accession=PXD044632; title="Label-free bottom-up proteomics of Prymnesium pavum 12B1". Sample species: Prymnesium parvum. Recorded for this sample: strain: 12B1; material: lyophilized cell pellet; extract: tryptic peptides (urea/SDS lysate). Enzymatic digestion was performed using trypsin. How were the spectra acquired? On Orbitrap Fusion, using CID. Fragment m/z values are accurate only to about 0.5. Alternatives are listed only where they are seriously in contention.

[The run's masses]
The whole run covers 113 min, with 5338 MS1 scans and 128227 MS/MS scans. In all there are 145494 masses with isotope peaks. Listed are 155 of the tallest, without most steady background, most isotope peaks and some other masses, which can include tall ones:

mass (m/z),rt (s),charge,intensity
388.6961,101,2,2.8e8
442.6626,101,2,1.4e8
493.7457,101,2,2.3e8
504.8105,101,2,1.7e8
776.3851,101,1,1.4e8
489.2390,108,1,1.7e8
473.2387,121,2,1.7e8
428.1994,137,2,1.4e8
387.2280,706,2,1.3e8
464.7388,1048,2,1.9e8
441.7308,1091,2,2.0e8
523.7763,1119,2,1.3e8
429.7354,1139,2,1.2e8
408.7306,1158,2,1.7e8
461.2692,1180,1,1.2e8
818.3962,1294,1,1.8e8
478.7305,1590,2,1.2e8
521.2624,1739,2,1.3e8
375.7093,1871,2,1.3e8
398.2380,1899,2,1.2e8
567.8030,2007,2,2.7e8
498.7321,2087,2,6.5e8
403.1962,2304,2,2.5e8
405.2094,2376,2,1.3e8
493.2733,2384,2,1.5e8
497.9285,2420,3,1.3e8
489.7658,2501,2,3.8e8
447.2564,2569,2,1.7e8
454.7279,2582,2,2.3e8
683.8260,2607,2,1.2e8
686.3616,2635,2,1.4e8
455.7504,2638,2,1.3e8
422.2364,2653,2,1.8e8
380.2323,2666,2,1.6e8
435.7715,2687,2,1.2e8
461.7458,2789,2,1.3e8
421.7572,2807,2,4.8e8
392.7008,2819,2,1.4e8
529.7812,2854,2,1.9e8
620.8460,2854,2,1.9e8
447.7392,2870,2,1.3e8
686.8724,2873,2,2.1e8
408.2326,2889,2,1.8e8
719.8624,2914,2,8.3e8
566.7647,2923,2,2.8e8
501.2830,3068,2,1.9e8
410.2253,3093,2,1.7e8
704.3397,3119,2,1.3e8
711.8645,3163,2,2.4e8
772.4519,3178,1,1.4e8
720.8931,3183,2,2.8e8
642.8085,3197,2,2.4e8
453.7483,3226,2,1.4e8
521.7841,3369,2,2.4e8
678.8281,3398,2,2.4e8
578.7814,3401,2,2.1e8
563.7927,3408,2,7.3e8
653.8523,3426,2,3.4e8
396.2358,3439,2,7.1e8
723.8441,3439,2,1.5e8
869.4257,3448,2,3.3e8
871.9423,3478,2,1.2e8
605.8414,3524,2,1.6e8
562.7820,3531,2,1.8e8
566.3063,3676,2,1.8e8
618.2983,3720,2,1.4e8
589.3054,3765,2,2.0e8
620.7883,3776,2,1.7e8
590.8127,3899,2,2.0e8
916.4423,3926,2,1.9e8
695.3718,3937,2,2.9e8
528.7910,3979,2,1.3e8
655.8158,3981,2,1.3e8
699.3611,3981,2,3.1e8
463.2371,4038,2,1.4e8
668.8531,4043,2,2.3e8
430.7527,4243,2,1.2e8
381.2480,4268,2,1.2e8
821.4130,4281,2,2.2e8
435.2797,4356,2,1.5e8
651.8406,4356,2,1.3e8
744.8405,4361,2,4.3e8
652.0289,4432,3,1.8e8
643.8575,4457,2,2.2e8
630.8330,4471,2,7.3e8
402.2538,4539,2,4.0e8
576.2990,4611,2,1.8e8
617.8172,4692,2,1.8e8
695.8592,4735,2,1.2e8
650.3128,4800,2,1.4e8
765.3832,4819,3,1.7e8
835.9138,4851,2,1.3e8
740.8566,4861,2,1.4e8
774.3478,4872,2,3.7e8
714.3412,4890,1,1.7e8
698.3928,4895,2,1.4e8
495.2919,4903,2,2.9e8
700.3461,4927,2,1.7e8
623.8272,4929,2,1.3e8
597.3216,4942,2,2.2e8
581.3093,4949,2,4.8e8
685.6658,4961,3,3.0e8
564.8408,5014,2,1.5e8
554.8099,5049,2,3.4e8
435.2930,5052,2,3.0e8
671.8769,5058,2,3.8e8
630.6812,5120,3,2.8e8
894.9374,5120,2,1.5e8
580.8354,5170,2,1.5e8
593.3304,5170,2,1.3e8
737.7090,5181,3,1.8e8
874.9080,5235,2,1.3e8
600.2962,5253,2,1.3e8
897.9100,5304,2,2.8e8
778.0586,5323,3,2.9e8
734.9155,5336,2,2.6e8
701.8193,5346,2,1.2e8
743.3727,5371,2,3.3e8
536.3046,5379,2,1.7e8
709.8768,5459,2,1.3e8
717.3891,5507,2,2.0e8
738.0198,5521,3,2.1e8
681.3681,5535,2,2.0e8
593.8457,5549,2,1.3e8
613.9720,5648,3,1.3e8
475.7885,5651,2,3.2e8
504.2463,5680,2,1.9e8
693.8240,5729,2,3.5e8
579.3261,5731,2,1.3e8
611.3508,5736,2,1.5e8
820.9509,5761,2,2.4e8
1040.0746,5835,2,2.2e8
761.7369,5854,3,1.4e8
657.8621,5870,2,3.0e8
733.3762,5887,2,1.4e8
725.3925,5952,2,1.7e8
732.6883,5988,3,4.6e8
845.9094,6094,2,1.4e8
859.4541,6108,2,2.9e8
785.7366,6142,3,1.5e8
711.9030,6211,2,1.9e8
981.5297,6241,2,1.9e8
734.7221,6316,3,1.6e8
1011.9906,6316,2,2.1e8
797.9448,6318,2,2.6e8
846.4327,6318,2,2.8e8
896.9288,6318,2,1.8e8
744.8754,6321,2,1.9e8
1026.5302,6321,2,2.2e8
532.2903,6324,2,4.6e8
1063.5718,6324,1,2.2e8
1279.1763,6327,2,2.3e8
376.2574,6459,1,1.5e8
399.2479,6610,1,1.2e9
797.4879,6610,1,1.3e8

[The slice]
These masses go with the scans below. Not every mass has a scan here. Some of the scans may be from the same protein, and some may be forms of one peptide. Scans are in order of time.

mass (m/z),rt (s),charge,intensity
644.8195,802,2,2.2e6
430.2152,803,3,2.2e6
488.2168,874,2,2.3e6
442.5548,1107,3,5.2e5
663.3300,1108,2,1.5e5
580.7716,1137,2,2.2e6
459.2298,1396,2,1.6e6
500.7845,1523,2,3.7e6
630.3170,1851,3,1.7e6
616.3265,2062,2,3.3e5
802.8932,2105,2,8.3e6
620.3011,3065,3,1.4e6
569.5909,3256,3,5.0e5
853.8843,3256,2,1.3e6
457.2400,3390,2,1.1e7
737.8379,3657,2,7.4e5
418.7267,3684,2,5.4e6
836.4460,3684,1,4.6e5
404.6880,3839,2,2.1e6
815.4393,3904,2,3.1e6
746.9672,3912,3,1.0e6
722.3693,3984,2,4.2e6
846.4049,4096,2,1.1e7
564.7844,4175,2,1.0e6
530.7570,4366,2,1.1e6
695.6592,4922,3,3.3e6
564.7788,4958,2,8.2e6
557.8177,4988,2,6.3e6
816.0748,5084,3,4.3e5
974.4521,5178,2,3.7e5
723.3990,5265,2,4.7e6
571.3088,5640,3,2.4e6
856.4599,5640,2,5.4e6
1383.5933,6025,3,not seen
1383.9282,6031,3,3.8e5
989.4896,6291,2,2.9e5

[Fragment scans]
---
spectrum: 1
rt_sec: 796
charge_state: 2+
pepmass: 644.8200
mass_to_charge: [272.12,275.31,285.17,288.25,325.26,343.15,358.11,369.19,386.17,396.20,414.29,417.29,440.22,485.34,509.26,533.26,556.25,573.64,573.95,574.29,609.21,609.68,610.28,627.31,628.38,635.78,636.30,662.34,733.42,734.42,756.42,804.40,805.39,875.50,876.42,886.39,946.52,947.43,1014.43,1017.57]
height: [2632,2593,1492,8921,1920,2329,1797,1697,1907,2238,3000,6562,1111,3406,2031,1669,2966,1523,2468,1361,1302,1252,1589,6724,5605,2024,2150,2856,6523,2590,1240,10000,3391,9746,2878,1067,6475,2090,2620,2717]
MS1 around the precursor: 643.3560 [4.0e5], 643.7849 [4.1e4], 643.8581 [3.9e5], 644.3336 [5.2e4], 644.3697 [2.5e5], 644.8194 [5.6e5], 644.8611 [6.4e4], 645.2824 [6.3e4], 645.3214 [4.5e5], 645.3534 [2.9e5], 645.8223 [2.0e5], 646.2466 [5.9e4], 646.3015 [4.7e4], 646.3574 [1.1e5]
Peak labels: y7 (804.40); y8 (875.50); b8 (627.31); y6 (733.42); y9 (946.52); b6 (485.34); y7 isotope (805.39); b5 (414.29); b7 (556.25); y8 isotope (876.42); y5 (662.34); y10 (1017.57); b3 (272.12); b11 (1014.43); y2 (275.31); y6 isotope (734.42); y11²⁺ (573.95); b4 (343.15); b5-H2O (396.20); y9 isotope (947.43); y10²⁺ (509.26); prec-H2O²⁺ (635.78); b4-H2O (325.26); a5 (386.17); y4 (533.26); b9 (756.42)
Proposed peptide: AAEAAAAAEEEKK
Certainty: 0.99
Source protein: Uncharacterized protein (AB1Y20_011806, A0AB34IKG8)

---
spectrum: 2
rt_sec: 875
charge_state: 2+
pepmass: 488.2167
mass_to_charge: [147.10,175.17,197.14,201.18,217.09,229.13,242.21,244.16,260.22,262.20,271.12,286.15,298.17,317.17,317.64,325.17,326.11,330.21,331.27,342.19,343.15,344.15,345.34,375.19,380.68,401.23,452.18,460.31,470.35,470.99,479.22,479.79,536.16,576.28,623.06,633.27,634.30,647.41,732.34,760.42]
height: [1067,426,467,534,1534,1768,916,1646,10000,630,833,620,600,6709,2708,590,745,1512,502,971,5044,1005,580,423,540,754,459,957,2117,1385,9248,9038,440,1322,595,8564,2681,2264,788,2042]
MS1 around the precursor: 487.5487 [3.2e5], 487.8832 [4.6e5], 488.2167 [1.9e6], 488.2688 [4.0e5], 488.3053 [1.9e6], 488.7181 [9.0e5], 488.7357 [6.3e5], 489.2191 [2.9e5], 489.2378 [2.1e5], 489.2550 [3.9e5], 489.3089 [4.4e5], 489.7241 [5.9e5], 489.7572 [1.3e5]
Peak labels: y6 (633.27); y6²⁺ (317.17); b3 (343.15); y6 isotope (634.30); b2 or y2-H2O (244.16); y7 (732.34); b3-NH3 (326.11); y2 (262.20); b3-H2O (325.17); y1 (175.17)
Proposed peptide: QDVPGGC[Carbamidomethyl]SR
Certainty: 0.99
Source protein: Uncharacterized protein (AB1Y20_016824, A0AB34ICF7)

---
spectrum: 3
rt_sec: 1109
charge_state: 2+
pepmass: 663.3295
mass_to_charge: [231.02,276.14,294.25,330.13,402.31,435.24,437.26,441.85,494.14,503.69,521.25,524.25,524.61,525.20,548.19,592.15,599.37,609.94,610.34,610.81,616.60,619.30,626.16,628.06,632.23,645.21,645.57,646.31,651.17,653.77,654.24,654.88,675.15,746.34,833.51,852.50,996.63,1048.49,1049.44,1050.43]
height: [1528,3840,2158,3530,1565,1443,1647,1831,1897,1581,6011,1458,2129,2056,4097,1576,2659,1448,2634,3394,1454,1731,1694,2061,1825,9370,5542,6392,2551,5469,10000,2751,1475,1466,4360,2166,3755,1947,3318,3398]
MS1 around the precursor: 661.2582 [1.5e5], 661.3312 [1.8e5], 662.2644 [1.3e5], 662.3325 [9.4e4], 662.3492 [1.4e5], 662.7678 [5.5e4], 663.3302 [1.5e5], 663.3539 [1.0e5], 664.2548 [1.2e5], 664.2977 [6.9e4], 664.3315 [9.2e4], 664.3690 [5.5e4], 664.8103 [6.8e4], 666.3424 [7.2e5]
Peak labels: prec-H2O²⁺ (654.24); y8 (833.51); y10²⁺ (548.19); y9 (996.63); b3 (330.13); b6 (651.17); b2 (231.02); y6 (675.15); y7 (746.34)
Proposed peptide: TEVYSAKEEAAK
Certainty: 0.90
Source protein: Uncharacterized protein (AB1Y20_011806, A0AB34IKG8)

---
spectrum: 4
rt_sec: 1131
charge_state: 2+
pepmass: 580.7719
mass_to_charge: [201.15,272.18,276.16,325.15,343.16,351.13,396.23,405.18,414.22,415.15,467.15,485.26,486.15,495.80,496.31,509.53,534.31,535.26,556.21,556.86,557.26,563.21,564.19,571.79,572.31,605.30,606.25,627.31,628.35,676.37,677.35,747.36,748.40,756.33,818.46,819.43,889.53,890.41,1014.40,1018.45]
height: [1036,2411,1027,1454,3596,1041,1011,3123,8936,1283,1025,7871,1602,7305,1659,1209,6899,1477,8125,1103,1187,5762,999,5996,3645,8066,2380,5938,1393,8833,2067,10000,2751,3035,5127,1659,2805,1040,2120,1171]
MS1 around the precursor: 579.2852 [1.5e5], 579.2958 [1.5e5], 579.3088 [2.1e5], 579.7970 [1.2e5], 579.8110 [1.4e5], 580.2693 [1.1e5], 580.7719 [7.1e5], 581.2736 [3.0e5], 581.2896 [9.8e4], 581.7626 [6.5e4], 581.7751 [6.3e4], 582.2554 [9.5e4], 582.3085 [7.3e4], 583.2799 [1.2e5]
Relative to scan 1, the neutral mass is about 128.10 Da lighter. Recurring here: scan 1's b3, b4, b5, b6, b7, b8, b9 and b11. Moved by the same mass: that scan's y4 to 405.18 (y3 here), y5 to 534.31 (y4 here), y6 to 605.30 (y5 here), y7 to 676.37 (y6 here), y8 to 747.36 (y7 here).
Peak labels: y7 (747.36); b5 (414.22); y6 (676.37); b7 (556.21); y5 (605.30); b6 (485.26); y4 (534.31); prec-H2O²⁺ (571.79); b8 (627.31); y8 (818.46); b4 (343.16); y3 (405.18); b9 (756.33); y9 (889.53); y7 isotope (748.40); b3 (272.18); y5 isotope (606.25); b11 (1014.40); y6 isotope (677.35); y8 isotope (819.43); b6 isotope (486.15); y4 isotope (535.26); b4-H2O (325.15); b8 isotope (628.35); b5 isotope (415.15); y10 (1018.45); y9 isotope (890.41); y2 (276.16); b6-H2O (467.15); b5-H2O (396.23)
Proposed peptide: AAEAAAAAEEEK
Certainty: 0.99
Source protein: Uncharacterized protein (AB1Y20_011806, A0AB34IKG8)

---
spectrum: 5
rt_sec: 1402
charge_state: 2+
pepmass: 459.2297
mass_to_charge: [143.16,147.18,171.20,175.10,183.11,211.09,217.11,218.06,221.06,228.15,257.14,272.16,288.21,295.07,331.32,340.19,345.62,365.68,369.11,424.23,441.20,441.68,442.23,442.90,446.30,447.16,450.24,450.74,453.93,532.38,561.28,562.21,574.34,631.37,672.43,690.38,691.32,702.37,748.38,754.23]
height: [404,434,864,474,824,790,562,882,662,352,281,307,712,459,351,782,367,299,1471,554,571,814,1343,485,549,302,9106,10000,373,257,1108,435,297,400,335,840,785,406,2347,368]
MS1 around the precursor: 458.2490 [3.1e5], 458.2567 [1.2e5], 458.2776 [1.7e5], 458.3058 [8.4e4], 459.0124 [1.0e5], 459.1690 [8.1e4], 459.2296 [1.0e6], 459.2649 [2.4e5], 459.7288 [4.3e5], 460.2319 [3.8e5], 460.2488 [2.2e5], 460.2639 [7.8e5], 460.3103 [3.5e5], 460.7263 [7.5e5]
Peak labels: prec-H2O²⁺ (450.24); y5 (561.28); y2 (218.06); y6 (690.38); b2-NH3 (211.09); b3-NH3 (340.19); y4 (446.30); y5 isotope (562.21); y1 (147.18); b2 (228.15); y3 (331.32)
Proposed peptide: QVEDDIAK
Certainty: 0.99
Source protein: a variant or close relative of Uncharacterized protein (AB1Y20_016824, A0AB34ICF7)

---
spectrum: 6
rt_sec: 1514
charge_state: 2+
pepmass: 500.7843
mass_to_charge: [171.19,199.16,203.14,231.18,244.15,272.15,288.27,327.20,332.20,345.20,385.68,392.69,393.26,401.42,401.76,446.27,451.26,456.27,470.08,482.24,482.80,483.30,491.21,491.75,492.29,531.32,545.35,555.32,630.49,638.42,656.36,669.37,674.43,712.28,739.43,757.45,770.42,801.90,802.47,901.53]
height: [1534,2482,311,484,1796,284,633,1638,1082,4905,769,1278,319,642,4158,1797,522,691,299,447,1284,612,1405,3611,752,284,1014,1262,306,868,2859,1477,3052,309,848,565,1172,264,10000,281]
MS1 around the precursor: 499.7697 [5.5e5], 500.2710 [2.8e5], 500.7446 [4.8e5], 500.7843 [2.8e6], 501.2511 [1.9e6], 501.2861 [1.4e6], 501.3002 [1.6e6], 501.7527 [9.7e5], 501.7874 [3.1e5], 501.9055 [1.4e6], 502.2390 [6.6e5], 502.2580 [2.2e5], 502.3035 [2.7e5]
Peak labels: y7 (802.47); y3 (345.20); y7²⁺ (401.76); prec-H2O²⁺ (491.75); y6 (674.43); b6 (656.36); b2 (199.16); y4 (446.27); y2 (244.15); b3 (327.20); a2 (171.19); y7-H2O²⁺ (392.69); b5 (555.32); y5 (545.35); b6-H2O (638.42); b7-H2O (739.43); b4 (456.27); b7 (757.45); y8²⁺ (451.26); y8 (901.53)
Proposed peptide: VVQEVTTPK
Certainty: 0.99
Source protein: RRM domain-containing protein (AB1Y20_019138, A0AB34JTH0)

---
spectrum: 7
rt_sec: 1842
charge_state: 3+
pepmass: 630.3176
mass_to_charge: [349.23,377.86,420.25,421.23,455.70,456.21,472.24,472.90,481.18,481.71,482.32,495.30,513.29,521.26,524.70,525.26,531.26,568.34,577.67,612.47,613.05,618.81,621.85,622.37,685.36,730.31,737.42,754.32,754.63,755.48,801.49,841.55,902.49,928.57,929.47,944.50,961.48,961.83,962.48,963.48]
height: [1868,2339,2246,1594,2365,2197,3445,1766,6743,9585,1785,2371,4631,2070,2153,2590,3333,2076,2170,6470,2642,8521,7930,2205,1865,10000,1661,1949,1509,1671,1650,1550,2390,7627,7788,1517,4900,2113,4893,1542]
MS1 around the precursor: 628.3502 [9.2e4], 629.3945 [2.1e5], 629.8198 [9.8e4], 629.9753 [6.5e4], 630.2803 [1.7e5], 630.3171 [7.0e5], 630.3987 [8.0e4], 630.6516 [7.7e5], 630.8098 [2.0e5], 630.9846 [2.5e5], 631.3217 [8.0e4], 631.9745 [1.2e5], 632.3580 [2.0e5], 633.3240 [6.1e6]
Peak labels: y9²⁺ (481.71); b9 (928.57); y9 (961.48); b4 or b10²⁺ (513.29); b4-H2O (495.30); b7²⁺ (377.86); y4 (420.25); y6 (622.37); b11²⁺ (577.67); y10²⁺ (524.70); y11²⁺ or b11-H2O²⁺ (568.34); y5 (521.26); b7 (754.32); y3 (349.23); b7-NH3 (737.42); b8 (841.55); y9-NH3 (944.50)
Proposed peptide: QRVEAGLSSPQNTTASSR
Certainty: 0.99
Source protein: Uncharacterized protein (AB1Y20_016824, A0AB34ICF7)

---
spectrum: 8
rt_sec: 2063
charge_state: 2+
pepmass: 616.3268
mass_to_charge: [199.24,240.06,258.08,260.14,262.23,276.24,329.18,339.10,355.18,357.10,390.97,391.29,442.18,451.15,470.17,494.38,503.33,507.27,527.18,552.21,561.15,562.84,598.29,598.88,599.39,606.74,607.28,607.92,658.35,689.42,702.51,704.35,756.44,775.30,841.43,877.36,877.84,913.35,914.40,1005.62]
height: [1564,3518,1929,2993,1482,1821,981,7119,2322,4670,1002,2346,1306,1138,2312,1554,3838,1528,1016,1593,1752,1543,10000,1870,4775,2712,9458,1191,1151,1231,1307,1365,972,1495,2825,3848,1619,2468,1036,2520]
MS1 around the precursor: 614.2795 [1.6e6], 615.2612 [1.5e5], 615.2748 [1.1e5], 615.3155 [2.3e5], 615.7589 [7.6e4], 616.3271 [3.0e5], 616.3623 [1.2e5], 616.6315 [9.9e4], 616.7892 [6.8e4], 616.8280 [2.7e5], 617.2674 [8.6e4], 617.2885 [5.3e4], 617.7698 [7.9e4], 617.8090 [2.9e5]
Peak labels: prec-H2O²⁺ (607.28); y8 (877.36); y9²⁺ (503.33); b8 (841.43); y9 (1005.62); y3 (391.29); b3 (355.18); y2-H2O (258.08); y2 (276.24); y5 (561.15); a2 (199.24); b4 (442.18); y6 (689.42)
Proposed peptide: LLQSTQAVDEK
Certainty: 0.99
Source protein: Uncharacterized protein (AB1Y20_016938, A0AB34IAI1)

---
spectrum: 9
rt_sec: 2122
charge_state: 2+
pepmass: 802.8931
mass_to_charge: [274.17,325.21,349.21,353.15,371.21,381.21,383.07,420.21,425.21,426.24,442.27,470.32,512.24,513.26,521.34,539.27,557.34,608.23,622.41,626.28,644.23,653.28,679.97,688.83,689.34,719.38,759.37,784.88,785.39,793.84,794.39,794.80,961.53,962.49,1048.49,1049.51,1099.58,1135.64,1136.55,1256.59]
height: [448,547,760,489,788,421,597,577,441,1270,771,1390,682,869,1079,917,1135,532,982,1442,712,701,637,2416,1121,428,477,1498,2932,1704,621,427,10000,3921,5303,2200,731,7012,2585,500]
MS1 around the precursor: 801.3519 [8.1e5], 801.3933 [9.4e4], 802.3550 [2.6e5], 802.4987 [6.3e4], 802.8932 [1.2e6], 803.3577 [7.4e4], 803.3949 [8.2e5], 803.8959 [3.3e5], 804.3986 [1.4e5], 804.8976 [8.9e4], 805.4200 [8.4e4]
Relative to scan 7, the neutral mass is about 284.16 Da lighter. The peaks in common include that scan's y3, y4, y5, y6 and y9. Shifted by that mass: scan 7's b7 to 470.32 (b5 here), b8 to 557.34 (b6 here).
Peak labels: y9 (961.53); y11 (1135.64); y10 (1048.49); y9 isotope (962.49); y11 isotope (1136.55); y14²⁺ (688.83); y10 isotope (1049.51); prec-H2O²⁺ (793.84); b7-H2O (626.28); b5 (470.32); b6 (557.34); y5 (521.34); y6 (622.41); b6-H2O (539.27); a5 (442.27); y3 (349.21); y13²⁺ (653.28); y14-H2O²⁺ (679.97); y4 (420.21); b13 (1256.59); y7-NH3 (719.38)
Proposed peptide: VEAGLSSPQNTTASSR
Certainty: 0.99
Source protein: Uncharacterized protein (AB1Y20_016824, A0AB34ICF7)

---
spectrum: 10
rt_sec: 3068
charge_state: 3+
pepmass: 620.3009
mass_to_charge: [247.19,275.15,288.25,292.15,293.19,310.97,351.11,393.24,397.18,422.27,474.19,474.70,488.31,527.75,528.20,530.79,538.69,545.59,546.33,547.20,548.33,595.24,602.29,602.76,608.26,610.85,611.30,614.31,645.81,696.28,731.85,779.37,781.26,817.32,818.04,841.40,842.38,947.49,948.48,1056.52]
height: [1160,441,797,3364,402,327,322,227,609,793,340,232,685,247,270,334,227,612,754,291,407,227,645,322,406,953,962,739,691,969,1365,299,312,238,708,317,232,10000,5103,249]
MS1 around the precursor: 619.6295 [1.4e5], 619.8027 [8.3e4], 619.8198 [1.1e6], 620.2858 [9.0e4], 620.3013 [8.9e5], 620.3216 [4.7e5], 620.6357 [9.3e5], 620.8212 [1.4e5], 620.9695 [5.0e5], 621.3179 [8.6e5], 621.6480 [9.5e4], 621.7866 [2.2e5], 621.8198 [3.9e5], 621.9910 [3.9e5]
Peak labels: y12²⁺ (731.85); y11²⁺ (696.28); y2 (288.25); y4 (546.33); y14²⁺ (818.04); y10²⁺ (645.81); b4 (397.18); y8²⁺ (530.79); y4 isotope (547.20); b10 (1056.52); y9²⁺ (595.24)
Proposed peptide: [Gln->pyro-Glu]-QIGDATTEKEEKEELR
Certainty: 0.99
Source protein: a variant or close relative of Uncharacterized protein (AB1Y20_016824, A0AB34ICF7)

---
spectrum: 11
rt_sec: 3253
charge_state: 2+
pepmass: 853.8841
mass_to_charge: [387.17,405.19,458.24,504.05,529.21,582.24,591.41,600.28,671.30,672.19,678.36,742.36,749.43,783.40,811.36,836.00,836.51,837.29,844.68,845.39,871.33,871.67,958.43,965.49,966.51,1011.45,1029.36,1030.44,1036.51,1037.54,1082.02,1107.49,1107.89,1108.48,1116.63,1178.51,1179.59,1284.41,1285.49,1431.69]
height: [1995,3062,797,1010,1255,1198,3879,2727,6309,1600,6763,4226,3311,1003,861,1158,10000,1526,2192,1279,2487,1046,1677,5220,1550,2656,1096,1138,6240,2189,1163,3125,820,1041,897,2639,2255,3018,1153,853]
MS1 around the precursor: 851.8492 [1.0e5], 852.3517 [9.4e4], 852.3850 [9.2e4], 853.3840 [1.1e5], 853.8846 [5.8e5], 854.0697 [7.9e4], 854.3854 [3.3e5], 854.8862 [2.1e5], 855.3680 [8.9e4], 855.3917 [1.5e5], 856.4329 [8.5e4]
Peak labels: y8 (836.51); y6 (678.36); b8 (671.30); y10 (1036.51); y9 (965.49); b9 (742.36); y5 (591.41); y7 (749.43); y11 (1107.49); y3 (405.19); b7 (600.28); b12-H2O (1011.45); y12 (1178.51); b10 (871.33); y12 isotope (1179.59); y10 isotope (1037.54); y3-H2O (387.17); b11 (958.43); b8 isotope (672.19); y9 isotope (966.51); b6 (529.21); b7-H2O (582.24); b12 (1029.36); b13 (1116.63); b16 (1431.69)
Proposed peptide: AAADAEAAAESASSVEEK
Certainty: 0.99
Source protein: Uncharacterized protein (AB1Y20_011806, A0AB34IKG8)

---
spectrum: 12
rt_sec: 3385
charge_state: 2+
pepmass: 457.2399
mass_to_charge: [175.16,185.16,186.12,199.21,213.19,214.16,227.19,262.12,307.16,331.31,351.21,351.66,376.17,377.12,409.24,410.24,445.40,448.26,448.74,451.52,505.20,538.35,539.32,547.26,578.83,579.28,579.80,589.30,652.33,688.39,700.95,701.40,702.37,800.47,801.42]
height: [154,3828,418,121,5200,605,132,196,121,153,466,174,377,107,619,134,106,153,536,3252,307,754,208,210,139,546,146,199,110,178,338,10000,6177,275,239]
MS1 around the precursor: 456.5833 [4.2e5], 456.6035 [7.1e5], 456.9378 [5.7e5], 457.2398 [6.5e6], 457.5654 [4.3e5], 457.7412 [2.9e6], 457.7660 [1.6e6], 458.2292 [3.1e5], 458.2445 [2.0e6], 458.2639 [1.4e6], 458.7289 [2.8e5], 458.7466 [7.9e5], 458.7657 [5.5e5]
Peak labels: y5 (701.40); b2 (213.19); a2 (185.16); y4 (538.35); y3 (409.24); y5²⁺ (351.21); b3 (376.17); b4 (505.20); y6 (800.47); y4 isotope (539.32); y3 isotope (410.24); b3 isotope (377.12)
Proposed peptide: IVYEFSR
Certainty: 0.99
Source protein: Uncharacterized protein (AB1Y20_016824, A0AB34ICF7)

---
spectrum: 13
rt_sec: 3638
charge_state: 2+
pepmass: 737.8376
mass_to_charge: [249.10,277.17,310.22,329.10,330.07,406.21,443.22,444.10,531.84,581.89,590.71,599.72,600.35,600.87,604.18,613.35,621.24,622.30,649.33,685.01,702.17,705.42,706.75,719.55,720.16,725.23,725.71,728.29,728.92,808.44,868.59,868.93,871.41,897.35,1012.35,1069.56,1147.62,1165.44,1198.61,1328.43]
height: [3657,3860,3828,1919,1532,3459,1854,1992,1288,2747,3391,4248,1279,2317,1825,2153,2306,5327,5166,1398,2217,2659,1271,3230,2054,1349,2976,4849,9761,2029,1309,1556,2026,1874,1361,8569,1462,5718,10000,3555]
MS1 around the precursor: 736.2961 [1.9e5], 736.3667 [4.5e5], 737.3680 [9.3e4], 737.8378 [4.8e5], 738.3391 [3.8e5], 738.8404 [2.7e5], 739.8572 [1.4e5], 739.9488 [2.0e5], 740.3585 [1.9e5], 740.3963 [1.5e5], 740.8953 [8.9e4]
Peak labels: y10 (1198.61); prec-H2O²⁺ (728.92); y9 (1069.56); b10 (1165.44); y5 (649.33); y10²⁺ (599.72); b2 (277.17); y2 (310.22); a2 (249.10); b11 (1328.43); b3 (406.21); b7-H2O (808.44); y7 (897.35); b10-H2O (1147.62); y8 (1012.35); b6 (725.23)
Proposed peptide: YIEGDM[Oxidation]TPIEYK
Certainty: 0.99
Source protein: MGS-like domain-containing protein (AB1Y20_021362, A0AB34JLV3)

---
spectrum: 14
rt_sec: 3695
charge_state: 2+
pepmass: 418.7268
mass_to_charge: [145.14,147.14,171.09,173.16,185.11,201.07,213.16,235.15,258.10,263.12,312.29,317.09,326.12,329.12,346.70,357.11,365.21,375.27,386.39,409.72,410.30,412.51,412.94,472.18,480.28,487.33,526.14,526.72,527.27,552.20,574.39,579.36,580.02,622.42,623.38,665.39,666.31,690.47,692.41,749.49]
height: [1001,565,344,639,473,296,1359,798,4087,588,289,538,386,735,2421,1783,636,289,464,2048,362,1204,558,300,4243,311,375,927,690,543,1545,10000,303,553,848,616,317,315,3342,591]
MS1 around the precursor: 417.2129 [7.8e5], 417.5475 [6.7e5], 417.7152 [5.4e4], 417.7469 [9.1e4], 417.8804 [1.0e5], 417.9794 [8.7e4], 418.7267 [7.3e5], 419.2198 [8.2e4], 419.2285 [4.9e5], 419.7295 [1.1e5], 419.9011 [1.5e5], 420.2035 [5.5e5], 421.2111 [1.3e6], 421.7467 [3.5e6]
Peak labels: y5 (579.36); y4 (480.28); b3 (258.10); y6 (692.41); y6²⁺ (346.70); prec-H2O²⁺ (409.72); b4 (357.11); b2 (145.14); y3 (365.21); y7 (749.49); y1 (147.14); b7 (690.47); b5 (472.18); y2-NH3 (201.07); y7²⁺ (375.27)
Proposed peptide: SGLVDFAK
Certainty: 0.99
Source protein: MGS-like domain-containing protein (AB1Y20_021362, A0AB34JLV3)

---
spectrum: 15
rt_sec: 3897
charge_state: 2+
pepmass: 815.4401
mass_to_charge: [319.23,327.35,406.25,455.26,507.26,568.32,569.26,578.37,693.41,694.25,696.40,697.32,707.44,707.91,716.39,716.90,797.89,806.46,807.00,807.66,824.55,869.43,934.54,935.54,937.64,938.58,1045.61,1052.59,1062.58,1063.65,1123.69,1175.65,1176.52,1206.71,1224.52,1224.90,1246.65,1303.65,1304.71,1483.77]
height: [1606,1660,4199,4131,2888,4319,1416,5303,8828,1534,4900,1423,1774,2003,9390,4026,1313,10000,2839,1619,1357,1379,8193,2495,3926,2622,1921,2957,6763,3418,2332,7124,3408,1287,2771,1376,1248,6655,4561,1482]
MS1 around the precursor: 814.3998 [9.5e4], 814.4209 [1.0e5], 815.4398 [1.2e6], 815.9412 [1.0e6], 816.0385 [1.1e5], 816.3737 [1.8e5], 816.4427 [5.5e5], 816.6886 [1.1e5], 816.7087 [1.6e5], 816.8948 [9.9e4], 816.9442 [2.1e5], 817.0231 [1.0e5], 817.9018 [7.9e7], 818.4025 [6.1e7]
Peak labels: y14²⁺ (716.39); y7 (693.41); y9 (934.54); y11 (1175.65); y10 (1062.58); y13 (1303.65); y6 (578.37); b7 (696.40); y13 isotope (1304.71); b6 (568.32); y4 (406.25); b5 (455.26); b9 (937.64); y10 isotope (1063.65); y11 isotope (1176.52); b10 (1052.59); y5 (507.26); b9 isotope (938.58); y9 isotope (935.54); b11 (1123.69); y10-NH3 (1045.61); y14-H2O²⁺ (707.44); b3 (327.35); y3 (319.23); y7 isotope (694.25); b15 (1483.77); b7 isotope (697.32); b6 isotope (569.26); b8 (824.55); b12-H2O (1206.71); y12 (1246.65)
Proposed peptide: VVQGALQQLDATSATK
Certainty: 0.99
Source protein: Uncharacterized protein (AB1Y20_019323, A0AB34JTN7)

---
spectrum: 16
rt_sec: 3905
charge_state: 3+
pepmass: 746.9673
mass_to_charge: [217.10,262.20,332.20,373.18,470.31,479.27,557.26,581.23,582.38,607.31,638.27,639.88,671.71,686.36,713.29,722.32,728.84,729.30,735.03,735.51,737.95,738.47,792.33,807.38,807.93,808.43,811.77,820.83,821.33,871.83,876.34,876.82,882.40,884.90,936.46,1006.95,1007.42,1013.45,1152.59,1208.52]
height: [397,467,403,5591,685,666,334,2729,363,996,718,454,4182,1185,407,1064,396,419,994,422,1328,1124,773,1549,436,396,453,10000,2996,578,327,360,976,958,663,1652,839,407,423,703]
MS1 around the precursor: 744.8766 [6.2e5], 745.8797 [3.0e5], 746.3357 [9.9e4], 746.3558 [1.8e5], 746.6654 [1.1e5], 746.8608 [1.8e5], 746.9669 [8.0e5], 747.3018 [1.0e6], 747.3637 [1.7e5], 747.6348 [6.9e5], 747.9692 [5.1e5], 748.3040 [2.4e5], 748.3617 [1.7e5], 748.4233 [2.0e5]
Peak labels: y15²⁺ (820.83); y18³⁺ (671.71); b5-H2O (581.23); y18²⁺ (1006.95); y7 (722.32); y6 (607.31); y8 (882.40); y16²⁺ (884.90); y14²⁺ (792.33); b6-H2O (638.27); b11-H2O (1208.52); y4 (479.27); b16-H2O²⁺ (871.83); y15-H2O²⁺ (811.77); b14-H2O²⁺ (807.93); y12²⁺ (713.29); y9 (1013.45); y3 (332.20); b5-H2O isotope (582.38)
Proposed peptide: EPPFQGSAHC[Carbamidomethyl]DMC[Carbamidomethyl]DGAFGQK
Certainty: 0.99
Source protein: Uncharacterized protein (AB1Y20_016824, A0AB34ICF7)

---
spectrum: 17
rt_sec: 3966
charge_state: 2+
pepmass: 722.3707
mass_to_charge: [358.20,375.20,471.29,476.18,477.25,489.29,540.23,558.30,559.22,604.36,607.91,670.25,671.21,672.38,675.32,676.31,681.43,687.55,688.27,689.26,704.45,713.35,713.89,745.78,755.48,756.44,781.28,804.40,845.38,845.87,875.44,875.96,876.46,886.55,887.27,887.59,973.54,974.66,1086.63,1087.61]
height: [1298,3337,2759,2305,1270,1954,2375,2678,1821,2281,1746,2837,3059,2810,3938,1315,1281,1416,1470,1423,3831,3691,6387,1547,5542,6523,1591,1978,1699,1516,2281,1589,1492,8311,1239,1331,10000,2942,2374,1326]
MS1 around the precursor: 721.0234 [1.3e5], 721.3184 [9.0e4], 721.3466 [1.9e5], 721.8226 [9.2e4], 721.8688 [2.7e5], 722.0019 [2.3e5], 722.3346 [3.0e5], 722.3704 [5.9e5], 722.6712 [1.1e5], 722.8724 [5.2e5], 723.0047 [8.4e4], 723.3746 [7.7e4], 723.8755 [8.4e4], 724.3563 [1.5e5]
Peak labels: nothing assigned
Proposed peptide: none found

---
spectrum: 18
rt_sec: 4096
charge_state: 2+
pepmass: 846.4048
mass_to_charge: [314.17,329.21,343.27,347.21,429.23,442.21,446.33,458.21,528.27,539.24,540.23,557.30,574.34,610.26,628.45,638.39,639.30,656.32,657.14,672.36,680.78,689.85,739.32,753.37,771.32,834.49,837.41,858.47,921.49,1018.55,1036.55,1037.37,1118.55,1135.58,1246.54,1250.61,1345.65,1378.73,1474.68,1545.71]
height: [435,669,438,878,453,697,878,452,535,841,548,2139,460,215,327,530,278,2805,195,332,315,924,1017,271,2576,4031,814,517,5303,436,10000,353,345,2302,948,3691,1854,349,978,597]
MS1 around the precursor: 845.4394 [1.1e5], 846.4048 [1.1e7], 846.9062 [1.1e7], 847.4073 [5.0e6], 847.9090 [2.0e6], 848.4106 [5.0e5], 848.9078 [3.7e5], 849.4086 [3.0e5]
Peak labels: y9 (1036.55); y8 (921.49); y7 (834.49); y11 (1250.61); b6 (656.32); b7 (771.32); y10 (1135.58); b5 (557.30); b12 (1345.65); y13²⁺ (739.32); b13 (1474.68); b11 (1246.54); y12²⁺ (689.85); y4 (446.33); y3 (347.21); b5-H2O (539.24); prec-H2O²⁺ (837.41); b4 (442.21); y3-H2O (329.21); b14 (1545.71); b6-H2O (638.39); b8 (858.47); y5 (574.34); y4-NH3 (429.23); y9-H2O (1018.55); b3 (314.17); y9 isotope (1037.37); y12 (1378.73); a6 (628.45); b7-H2O (753.37); b6 isotope (657.14)
Proposed peptide: VDVQDVDSPYQVEAK
Certainty: 0.99
Source protein: Uncharacterized protein (AB1Y20_016824, A0AB34ICF7)

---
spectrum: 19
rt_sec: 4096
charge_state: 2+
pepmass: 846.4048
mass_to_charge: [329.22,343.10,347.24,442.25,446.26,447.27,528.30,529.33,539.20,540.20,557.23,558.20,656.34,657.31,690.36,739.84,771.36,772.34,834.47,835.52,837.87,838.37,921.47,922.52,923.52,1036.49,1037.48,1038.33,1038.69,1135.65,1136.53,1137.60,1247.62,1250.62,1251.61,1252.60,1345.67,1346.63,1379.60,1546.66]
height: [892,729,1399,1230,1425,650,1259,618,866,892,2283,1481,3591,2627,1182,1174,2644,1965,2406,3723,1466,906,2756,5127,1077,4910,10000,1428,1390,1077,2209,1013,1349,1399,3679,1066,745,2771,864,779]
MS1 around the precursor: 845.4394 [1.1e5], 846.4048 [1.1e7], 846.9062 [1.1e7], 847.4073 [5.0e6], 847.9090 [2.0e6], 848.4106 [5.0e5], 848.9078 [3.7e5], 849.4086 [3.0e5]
The same precursor as scan 18 and at about the same time. Shared peaks include that scan's b12, y3, y4, y7, y8, y9, y10 and y11.
Peak labels: y9 (1036.49); b6 (656.34); y8 (921.47); b7 (771.36); y7 (834.47); b5 (557.23); y4 (446.26); y3 (347.24); y11 (1250.62); b4 (442.25); y13²⁺ (739.84); y10 (1135.65); prec-NH3²⁺ (838.37); y3-H2O (329.22); b5-NH3 (540.20); b5-H2O (539.20); b12 (1345.67)
Proposed peptide: VDVQDVDSPYQVEAK
Certainty: 0.99
Source protein: Uncharacterized protein (AB1Y20_016824, A0AB34ICF7)

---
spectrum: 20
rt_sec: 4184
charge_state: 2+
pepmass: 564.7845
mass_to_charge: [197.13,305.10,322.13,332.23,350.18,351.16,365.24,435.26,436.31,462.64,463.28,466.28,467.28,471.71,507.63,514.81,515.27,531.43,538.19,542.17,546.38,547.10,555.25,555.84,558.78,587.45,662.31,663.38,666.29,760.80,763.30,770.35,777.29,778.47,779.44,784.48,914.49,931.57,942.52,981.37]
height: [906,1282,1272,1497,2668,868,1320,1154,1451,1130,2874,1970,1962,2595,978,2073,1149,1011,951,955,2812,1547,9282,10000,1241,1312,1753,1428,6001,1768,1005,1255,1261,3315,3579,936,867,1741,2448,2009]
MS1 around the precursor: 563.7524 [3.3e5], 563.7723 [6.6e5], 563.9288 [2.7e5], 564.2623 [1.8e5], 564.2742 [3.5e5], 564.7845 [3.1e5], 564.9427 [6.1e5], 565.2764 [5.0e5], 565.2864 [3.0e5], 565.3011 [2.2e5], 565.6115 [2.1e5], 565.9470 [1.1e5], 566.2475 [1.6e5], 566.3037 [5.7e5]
Peak labels: prec-H2O²⁺ (555.84); y5 (666.29); y6 (779.44); b4 (463.28); b5-H2O (546.38); b3 (350.18); y7²⁺ (471.71); y7 (942.52); b3-H2O (332.23); y3 (436.31); y2 or a3 (322.13); a4 (435.26); y8²⁺ (515.27); b3 isotope (351.16)
Proposed peptide: VSYLTENFR
Certainty: 0.99
Source protein: Plastid lipid-associated protein/fibrillin conserved domain-containing protein (AB1Y20_005994, A0AB34J3F1)

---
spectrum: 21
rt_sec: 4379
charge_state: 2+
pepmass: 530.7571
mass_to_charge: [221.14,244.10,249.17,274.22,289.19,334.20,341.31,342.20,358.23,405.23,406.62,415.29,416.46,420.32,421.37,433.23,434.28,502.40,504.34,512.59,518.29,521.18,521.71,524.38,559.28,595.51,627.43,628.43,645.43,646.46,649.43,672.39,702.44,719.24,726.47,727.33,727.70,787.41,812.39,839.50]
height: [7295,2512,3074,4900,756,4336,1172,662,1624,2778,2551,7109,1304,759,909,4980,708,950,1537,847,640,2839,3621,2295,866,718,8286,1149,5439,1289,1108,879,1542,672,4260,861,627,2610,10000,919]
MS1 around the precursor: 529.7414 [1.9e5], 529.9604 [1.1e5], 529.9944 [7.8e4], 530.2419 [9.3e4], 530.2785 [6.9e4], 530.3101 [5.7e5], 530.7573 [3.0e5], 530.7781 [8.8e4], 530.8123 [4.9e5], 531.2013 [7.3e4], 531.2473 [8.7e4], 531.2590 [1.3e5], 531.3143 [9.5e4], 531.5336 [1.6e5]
Peak labels: y6 (812.39); a2 (221.14); y2 (274.22); prec-H2O²⁺ (521.71); b2 (249.17); b6 (787.41); y5 (649.43); y4 (502.40); b5 (672.39); b4 (559.28)
Proposed peptide: TFYM[Oxidation]IDVR
Certainty: 0.99
Source protein: Uncharacterized protein (AB1Y20_016824, A0AB34ICF7)

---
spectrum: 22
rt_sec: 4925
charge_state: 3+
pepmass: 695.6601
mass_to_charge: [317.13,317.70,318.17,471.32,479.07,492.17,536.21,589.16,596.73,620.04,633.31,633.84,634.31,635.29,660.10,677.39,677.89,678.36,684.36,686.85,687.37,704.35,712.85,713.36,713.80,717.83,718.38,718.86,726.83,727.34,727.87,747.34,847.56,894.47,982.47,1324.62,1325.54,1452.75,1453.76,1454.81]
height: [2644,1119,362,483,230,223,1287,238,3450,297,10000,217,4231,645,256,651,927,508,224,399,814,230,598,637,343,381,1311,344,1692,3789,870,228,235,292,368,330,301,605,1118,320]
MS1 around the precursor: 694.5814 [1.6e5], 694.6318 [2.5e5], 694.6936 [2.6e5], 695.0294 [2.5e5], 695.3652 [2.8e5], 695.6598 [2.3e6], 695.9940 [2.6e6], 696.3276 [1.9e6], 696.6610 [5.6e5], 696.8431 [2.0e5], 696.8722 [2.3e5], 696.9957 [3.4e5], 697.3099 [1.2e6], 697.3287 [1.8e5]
Compared with scan 2, the neutral mass is about 1109.54 Da heavier. Recurring here: that scan's y6 and y6²⁺. Moved by the same mass: that scan's b3 to 1452.75 (b13 here).
Peak labels: y6 (633.31); b13²⁺ (727.34); y6²⁺ (317.13); y5 (536.21); b12²⁺ (677.39); b13 (1452.75); b13-H2O²⁺ (717.83); b9 (982.47); b11²⁺ (620.04); y8 (847.56); b7-H2O (704.35); b5 (492.17)
Proposed peptide: AGSFETELFKQDVPGGC[Carbamidomethyl]SR
Certainty: 0.90
Source protein: Uncharacterized protein (AB1Y20_016824, A0AB34ICF7)

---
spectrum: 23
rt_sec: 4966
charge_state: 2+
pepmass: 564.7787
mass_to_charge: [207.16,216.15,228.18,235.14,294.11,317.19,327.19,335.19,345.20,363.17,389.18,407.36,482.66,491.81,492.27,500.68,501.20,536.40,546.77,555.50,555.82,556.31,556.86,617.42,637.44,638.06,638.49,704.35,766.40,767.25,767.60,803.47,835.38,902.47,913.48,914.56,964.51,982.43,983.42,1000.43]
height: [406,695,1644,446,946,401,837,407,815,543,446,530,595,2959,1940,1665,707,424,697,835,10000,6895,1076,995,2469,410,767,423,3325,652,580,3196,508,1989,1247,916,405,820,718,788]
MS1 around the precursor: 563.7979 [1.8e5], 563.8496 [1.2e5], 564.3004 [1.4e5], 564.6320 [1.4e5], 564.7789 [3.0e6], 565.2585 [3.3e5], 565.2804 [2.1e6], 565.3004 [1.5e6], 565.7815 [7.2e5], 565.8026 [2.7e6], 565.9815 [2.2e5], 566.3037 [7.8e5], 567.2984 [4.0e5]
Peak labels: prec-H2O²⁺ (555.82); y6 (766.40); y5 (637.44); b5 (492.27); y8²⁺ (500.68); y7 (913.48); y2 (294.11); y7 isotope (914.56); b9 (982.43); b4-H2O (345.20); y8 (1000.43); b3 (216.15); y6 isotope (767.25); b4 (363.17); y3 (407.36); b8 (835.38); y3-H2O (389.18); y4 (536.40); b7-H2O (704.35); a4 (335.19); b9-H2O (964.51)
Proposed peptide: AGSFETELFK
Certainty: 0.99
Source protein: Uncharacterized protein (AB1Y20_016824, A0AB34ICF7)

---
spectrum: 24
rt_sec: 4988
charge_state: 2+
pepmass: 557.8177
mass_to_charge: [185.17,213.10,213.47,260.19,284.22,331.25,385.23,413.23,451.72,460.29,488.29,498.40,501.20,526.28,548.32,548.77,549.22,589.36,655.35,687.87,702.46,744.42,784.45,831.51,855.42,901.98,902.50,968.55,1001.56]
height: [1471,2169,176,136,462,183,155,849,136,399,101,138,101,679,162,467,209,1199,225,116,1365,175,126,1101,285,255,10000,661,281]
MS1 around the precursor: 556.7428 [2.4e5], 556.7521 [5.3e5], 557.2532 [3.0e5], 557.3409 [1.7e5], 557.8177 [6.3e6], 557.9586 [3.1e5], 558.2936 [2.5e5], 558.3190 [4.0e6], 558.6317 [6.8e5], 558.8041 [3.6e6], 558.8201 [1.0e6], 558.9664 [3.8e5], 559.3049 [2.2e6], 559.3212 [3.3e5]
Peak labels: y8 (902.50); b2 (213.10); a2 (185.17); y6 (702.46); y5 (589.36); y7 (831.51); b4 (413.23); b5 (526.28); b9 (968.55); prec-H2O²⁺ (548.77); b3 (284.22); y4 (460.29); b8 (855.42); y9 (1001.56); b6 (655.35); y3 (331.25); y2 (260.19); b7 (784.45)
Proposed peptide: IVAEIEEALK
Certainty: 0.99
Source protein: RRM domain-containing protein (AB1Y20_019138, A0AB34JTH0)

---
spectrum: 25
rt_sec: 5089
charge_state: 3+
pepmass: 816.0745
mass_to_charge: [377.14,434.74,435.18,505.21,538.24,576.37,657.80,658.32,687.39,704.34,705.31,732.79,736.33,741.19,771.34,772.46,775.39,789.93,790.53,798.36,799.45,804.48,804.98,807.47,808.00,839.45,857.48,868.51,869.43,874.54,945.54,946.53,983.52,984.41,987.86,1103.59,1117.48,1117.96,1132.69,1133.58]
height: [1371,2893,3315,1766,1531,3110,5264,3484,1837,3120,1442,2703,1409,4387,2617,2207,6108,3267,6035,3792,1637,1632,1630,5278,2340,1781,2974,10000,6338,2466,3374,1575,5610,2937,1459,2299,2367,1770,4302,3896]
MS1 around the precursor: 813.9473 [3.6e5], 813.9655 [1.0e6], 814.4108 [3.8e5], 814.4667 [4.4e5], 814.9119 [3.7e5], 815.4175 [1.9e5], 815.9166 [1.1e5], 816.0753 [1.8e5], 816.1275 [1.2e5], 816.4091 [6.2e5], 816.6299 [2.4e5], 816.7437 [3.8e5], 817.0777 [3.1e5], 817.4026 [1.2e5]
Peak labels: y7 (868.51); y7 isotope (869.43); y8 (983.52); y11²⁺ (657.80); b11 (1132.69); b11 isotope (1133.58); b15²⁺ (789.93); y8 isotope (984.41); y7²⁺ (434.74); b14²⁺ (732.79); y6 (771.34); b7-H2O (687.39)
Proposed peptide: KGGSYIVLQADPAYDPPLEEQR
Certainty: 0.90
Source protein: MGS-like domain-containing protein (AB1Y20_021362, A0AB34JLV3)

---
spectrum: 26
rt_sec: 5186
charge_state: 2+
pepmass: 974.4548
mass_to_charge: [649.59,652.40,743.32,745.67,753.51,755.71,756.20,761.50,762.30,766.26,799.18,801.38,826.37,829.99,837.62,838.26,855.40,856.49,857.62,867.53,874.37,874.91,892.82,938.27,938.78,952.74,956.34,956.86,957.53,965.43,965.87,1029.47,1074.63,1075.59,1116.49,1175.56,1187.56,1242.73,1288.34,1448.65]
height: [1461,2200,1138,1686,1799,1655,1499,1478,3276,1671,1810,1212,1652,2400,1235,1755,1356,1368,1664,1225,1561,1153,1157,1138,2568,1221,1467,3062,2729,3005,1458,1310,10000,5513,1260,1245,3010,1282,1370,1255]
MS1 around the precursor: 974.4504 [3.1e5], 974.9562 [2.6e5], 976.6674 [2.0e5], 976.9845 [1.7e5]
Peak labels: y10 (1074.63); y10 isotope (1075.59); y7 (762.30); y11 (1187.56); prec-H2O²⁺ (965.43); b7 (874.37); b6 (761.50); b7-H2O (856.49); y13 (1448.65); b6-H2O (743.32)
Proposed peptide: EAWLC[Carbamidomethyl]TLPSQDVGNTEK
Certainty: 0.90
Source protein: Nudix hydrolase domain-containing protein (AB1Y20_009399, A0AB34K1I1)

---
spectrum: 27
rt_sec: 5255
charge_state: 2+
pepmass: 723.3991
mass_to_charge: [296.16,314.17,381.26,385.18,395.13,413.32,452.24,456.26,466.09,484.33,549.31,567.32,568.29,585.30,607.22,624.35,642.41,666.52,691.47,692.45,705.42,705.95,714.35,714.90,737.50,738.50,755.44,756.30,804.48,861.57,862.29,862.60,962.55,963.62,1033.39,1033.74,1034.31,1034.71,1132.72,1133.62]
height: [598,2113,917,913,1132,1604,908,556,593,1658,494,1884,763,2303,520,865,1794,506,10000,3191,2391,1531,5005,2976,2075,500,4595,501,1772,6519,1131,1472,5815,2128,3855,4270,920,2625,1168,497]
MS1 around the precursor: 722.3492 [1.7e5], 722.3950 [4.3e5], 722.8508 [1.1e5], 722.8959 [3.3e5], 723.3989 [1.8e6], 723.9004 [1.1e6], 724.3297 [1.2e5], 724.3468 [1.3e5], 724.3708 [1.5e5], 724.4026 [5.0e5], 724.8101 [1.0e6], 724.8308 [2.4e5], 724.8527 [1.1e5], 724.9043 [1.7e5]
Peak labels: y7 (691.47); y9 (861.57); y10 (962.55); prec-H2O²⁺ (714.35); b8 (755.44); y11 (1033.74); y7 isotope (692.45); b6 (585.30); y10 isotope (963.62); b3 (314.17); b8-H2O (737.50); b6-H2O (567.32); b7 (642.41); y8 (804.48); b5 (484.33); b4 (413.32); y12 (1132.72); y3 (381.26); y4 (452.24); b7-H2O (624.35); b6-H2O isotope (568.29); b3-H2O (296.16); a5 (456.26); b8 isotope (756.30); y12 isotope (1133.62)
Proposed peptide: ELAVATGLPAAASFK
Certainty: 0.99
Source protein: MGS-like domain-containing protein (AB1Y20_021362, A0AB34JLV3)

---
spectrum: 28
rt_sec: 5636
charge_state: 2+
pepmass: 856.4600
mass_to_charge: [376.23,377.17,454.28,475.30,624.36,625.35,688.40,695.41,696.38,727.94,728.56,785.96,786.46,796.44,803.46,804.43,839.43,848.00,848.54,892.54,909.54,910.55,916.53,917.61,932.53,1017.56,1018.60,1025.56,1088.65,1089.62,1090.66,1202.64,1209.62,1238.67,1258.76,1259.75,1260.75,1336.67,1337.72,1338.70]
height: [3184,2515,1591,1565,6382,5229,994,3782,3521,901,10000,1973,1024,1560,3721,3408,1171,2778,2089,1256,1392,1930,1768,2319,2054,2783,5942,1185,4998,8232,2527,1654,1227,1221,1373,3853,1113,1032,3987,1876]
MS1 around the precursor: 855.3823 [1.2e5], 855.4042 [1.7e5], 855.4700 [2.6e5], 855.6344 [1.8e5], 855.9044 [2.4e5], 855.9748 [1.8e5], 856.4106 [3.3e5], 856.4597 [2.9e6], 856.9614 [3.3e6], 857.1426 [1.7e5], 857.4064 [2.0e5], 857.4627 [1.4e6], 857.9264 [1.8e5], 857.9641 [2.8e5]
Peak labels: b7 (624.36); y10 (1088.65); b8 (695.41); y7 (803.46); y3 (376.23); y9 (1017.56); y8 (916.53); b5 (454.28); y4 (475.30); b9 (796.44); b10 (909.54); y12 (1258.76); b14 (1336.67); y7-NH3 (786.46); y6 (688.40); y14²⁺ (727.94)
Proposed peptide: AADPVGLATLDNVVTQK
Certainty: 0.99
Source protein: MGS-like domain-containing protein (AB1Y20_021362, A0AB34JLV3)

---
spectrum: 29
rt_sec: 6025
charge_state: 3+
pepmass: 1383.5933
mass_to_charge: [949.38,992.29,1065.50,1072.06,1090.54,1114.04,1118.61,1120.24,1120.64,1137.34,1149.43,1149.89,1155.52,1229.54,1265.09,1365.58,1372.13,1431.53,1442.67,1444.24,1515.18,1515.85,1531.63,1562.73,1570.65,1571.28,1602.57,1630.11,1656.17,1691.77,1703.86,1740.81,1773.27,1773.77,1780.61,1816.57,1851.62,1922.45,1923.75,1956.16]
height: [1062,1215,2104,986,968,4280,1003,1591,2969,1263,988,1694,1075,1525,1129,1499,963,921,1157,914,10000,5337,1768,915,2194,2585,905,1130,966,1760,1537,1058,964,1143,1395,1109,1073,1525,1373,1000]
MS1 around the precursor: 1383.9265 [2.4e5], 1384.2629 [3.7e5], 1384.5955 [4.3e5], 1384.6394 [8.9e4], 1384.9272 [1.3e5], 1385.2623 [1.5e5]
Peak labels: y29²⁺ (1515.18); y21²⁺ (1114.04); y20²⁺ (1065.50); y22²⁺ (1149.89); b9 (1120.24); y23²⁺ (1229.54); b17 (1922.45); b8 (992.29); y33²⁺ (1773.77); y24²⁺ (1265.09); b16 (1851.62); b20-H2O²⁺ (1118.61); b14-H2O (1602.57)
Proposed peptide: DC[Carbamidomethyl]NDVDC[Carbamidomethyl]LQPGDC[Carbamidomethyl]AAC[Carbamidomethyl]APYAGC[Carbamidomethyl]NPFAGVKPSTVYTVAK
Certainty: 0.60
Source protein: Uncharacterized protein (AB1Y20_019323, A0AB34JTN7), if the peptide is right

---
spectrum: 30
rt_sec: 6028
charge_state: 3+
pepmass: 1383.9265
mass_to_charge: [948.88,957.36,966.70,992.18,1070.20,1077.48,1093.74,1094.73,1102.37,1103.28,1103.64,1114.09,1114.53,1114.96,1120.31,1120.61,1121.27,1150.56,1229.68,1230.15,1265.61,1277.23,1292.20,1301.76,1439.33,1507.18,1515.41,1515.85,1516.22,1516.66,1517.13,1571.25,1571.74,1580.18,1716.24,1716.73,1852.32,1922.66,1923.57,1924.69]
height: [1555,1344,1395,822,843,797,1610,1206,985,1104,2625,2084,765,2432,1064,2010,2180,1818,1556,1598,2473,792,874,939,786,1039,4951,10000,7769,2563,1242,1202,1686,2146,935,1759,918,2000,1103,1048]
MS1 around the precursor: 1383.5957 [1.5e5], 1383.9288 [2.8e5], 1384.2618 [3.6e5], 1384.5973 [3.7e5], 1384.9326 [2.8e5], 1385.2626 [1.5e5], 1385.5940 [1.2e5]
Peak labels: y29²⁺ (1515.85); y24²⁺ (1265.61); y21²⁺ (1114.96); y30²⁺ (1580.18); b9 (1120.61); b17 (1922.66); y22²⁺ (1150.56); y32²⁺ (1716.73); y10 (1093.74); y23²⁺ (1230.15); y10 isotope (1094.73); b17 isotope (1923.57); b9-H2O (1102.37)
Proposed peptide: DC[Carbamidomethyl]NDVDC[Carbamidomethyl]LQPGDC[Carbamidomethyl]AAC[Carbamidomethyl]APYAGC[Carbamidomethyl]N[Deamidated]PFAGVKPSTVYTVAK
Certainty: 0.15
Alternatives: DC[Carbamidomethyl]NDVDC[Carbamidomethyl]LQPGDC[Carbamidomethyl]AAC[Carbamidomethyl]APYAGC[Carbamidomethyl]NPFAGVKPSTVYTVAK via the M+1 peak (prob. 0.10)
Source protein: Uncharacterized protein (AB1Y20_019323, A0AB34JTN7), if the peptide is right

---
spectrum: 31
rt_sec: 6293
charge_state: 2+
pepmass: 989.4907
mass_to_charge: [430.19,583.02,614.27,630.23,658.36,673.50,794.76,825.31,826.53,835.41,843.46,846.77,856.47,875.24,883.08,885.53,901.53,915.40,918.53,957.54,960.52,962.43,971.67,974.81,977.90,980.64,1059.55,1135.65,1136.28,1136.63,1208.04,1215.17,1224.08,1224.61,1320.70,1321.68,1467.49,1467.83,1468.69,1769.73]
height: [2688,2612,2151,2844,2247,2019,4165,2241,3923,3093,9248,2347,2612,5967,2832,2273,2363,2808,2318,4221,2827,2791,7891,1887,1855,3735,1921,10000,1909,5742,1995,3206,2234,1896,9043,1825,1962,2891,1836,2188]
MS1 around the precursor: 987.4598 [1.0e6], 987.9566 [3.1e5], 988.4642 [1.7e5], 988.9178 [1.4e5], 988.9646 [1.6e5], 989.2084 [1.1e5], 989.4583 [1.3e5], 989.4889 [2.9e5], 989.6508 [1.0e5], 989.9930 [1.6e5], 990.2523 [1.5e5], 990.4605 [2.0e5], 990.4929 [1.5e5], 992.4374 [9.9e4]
Peak labels: y10 (1135.65); b9 (843.46); y12 (1320.70); y16²⁺ (875.24); y15²⁺ (826.53); prec-H2O²⁺ (980.64); y13 (1467.83); y17²⁺ (918.53); b7 (658.36); y13 isotope (1468.69); y12 isotope (1321.68)
Proposed peptide: AASPALFGQPYAEAWAATR
Certainty: 0.90
Source protein: Uncharacterized protein (AB1Y20_017844, A0AB34JQH4)

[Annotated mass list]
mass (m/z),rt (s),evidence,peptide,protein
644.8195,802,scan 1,AAEAAAAAEEEKK,Uncharacterized protein (A0AB34IKG8)
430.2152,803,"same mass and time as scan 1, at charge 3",AAEAAAAAEEEKK,Uncharacterized protein (A0AB34IKG8)
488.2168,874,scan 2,QDVPGGC[Carbamidomethyl]SR,Uncharacterized protein (A0AB34ICF7)
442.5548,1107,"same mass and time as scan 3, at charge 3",TEVYSAKEEAAK,Uncharacterized protein (A0AB34IKG8)
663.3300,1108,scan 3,TEVYSAKEEAAK,Uncharacterized protein (A0AB34IKG8)
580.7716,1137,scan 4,AAEAAAAAEEEK,Uncharacterized protein (A0AB34IKG8)
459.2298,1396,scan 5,QVEDDIAK,a variant or close relative of Uncharacterized protein (A0AB34ICF7)
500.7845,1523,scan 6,VVQEVTTPK,RRM domain-containing protein (A0AB34JTH0)
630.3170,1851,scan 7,QRVEAGLSSPQNTTASSR,Uncharacterized protein (A0AB34ICF7)
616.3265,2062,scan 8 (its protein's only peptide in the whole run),LLQSTQAVDEK,Uncharacterized protein (A0AB34IAI1) (rests on one peptide)
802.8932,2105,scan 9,VEAGLSSPQNTTASSR,Uncharacterized protein (A0AB34ICF7)
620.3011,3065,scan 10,[Gln->pyro-Glu]-QIGDATTEKEEKEELR,a variant or close relative of Uncharacterized protein (A0AB34ICF7)
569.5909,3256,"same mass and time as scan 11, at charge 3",AAADAEAAAESASSVEEK,Uncharacterized protein (A0AB34IKG8)
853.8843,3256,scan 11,AAADAEAAAESASSVEEK,Uncharacterized protein (A0AB34IKG8)
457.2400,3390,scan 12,IVYEFSR,Uncharacterized protein (A0AB34ICF7)
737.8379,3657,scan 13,YIEGDM[Oxidation]TPIEYK,MGS-like domain-containing protein (A0AB34JLV3)
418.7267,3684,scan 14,SGLVDFAK,MGS-like domain-containing protein (A0AB34JLV3)
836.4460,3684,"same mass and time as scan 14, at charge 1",SGLVDFAK,MGS-like domain-containing protein (A0AB34JLV3)
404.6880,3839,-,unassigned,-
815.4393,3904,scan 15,VVQGALQQLDATSATK,Uncharacterized protein (A0AB34JTN7)
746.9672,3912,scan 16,EPPFQGSAHC[Carbamidomethyl]DMC[Carbamidomethyl]DGAFGQK,Uncharacterized protein (A0AB34ICF7)
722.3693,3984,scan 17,unassigned,-
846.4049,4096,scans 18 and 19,VDVQDVDSPYQVEAK,Uncharacterized protein (A0AB34ICF7)
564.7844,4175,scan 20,VSYLTENFR,Plastid lipid-associated protein/fibrillin conserved domain-containing protein (A0AB34J3F1)
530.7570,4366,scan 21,TFYM[Oxidation]IDVR,Uncharacterized protein (A0AB34ICF7)
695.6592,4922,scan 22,AGSFETELFKQDVPGGC[Carbamidomethyl]SR,Uncharacterized protein (A0AB34ICF7)
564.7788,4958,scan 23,AGSFETELFK,Uncharacterized protein (A0AB34ICF7)
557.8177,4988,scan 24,IVAEIEEALK,RRM domain-containing protein (A0AB34JTH0)
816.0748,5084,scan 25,KGGSYIVLQADPAYDPPLEEQR,MGS-like domain-containing protein (A0AB34JLV3)
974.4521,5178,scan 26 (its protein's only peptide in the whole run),EAWLC[Carbamidomethyl]TLPSQDVGNTEK,Nudix hydrolase domain-containing protein (A0AB34K1I1) (rests on one peptide)
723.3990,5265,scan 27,ELAVATGLPAAASFK,MGS-like domain-containing protein (A0AB34JLV3)
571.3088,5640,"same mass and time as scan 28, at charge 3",AADPVGLATLDNVVTQK,MGS-like domain-containing protein (A0AB34JLV3)
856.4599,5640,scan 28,AADPVGLATLDNVVTQK,MGS-like domain-containing protein (A0AB34JLV3)
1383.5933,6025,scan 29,DC[Carbamidomethyl]NDVDC[Carbamidomethyl]LQPGDC[Carbamidomethyl]AAC[Carbamidomethyl]APYAGC[Carbamidomethyl]NPFAGVKPSTVYTVAK (uncertain),"Uncharacterized protein (A0AB34JTN7), if the peptide is right"
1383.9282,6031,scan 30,DC[Carbamidomethyl]NDVDC[Carbamidomethyl]LQPGDC[Carbamidomethyl]AAC[Carbamidomethyl]APYAGC[Carbamidomethyl]N[Deamidated]PFAGVKPSTVYTVAK (only a guess),"Uncharacterized protein (A0AB34JTN7), if the peptide is right"
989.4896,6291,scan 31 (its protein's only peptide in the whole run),AASPALFGQPYAEAWAATR,Uncharacterized protein (A0AB34JQH4) (rests on one peptide)

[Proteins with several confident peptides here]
- Scans 1, 3, 4 and 11: 4 peptides of Uncharacterized protein (AB1Y20_011806, A0AB34IKG8). These scans cover residues 270-281, 473-490 and 562-574 of its 893 residues.
- Scans 2, 5, 7, 9, 10, 12, 16, 18, 19, 21, 22 and 23: 11 peptides of Uncharacterized protein (AB1Y20_016824, A0AB34ICF7) or of its close relatives.
- Scans 6 and 24: 2 peptides of RRM domain-containing protein (AB1Y20_019138, A0AB34JTH0). These scans cover residues 178-187 and 190-198 of its 272 residues.
- Scans 13, 14, 25, 27 and 28: 5 peptides of MGS-like domain-containing protein (AB1Y20_021362, A0AB34JLV3). These scans cover residues 14-21, 254-268, 358-379, 391-407 and 500-511 of its 597 residues.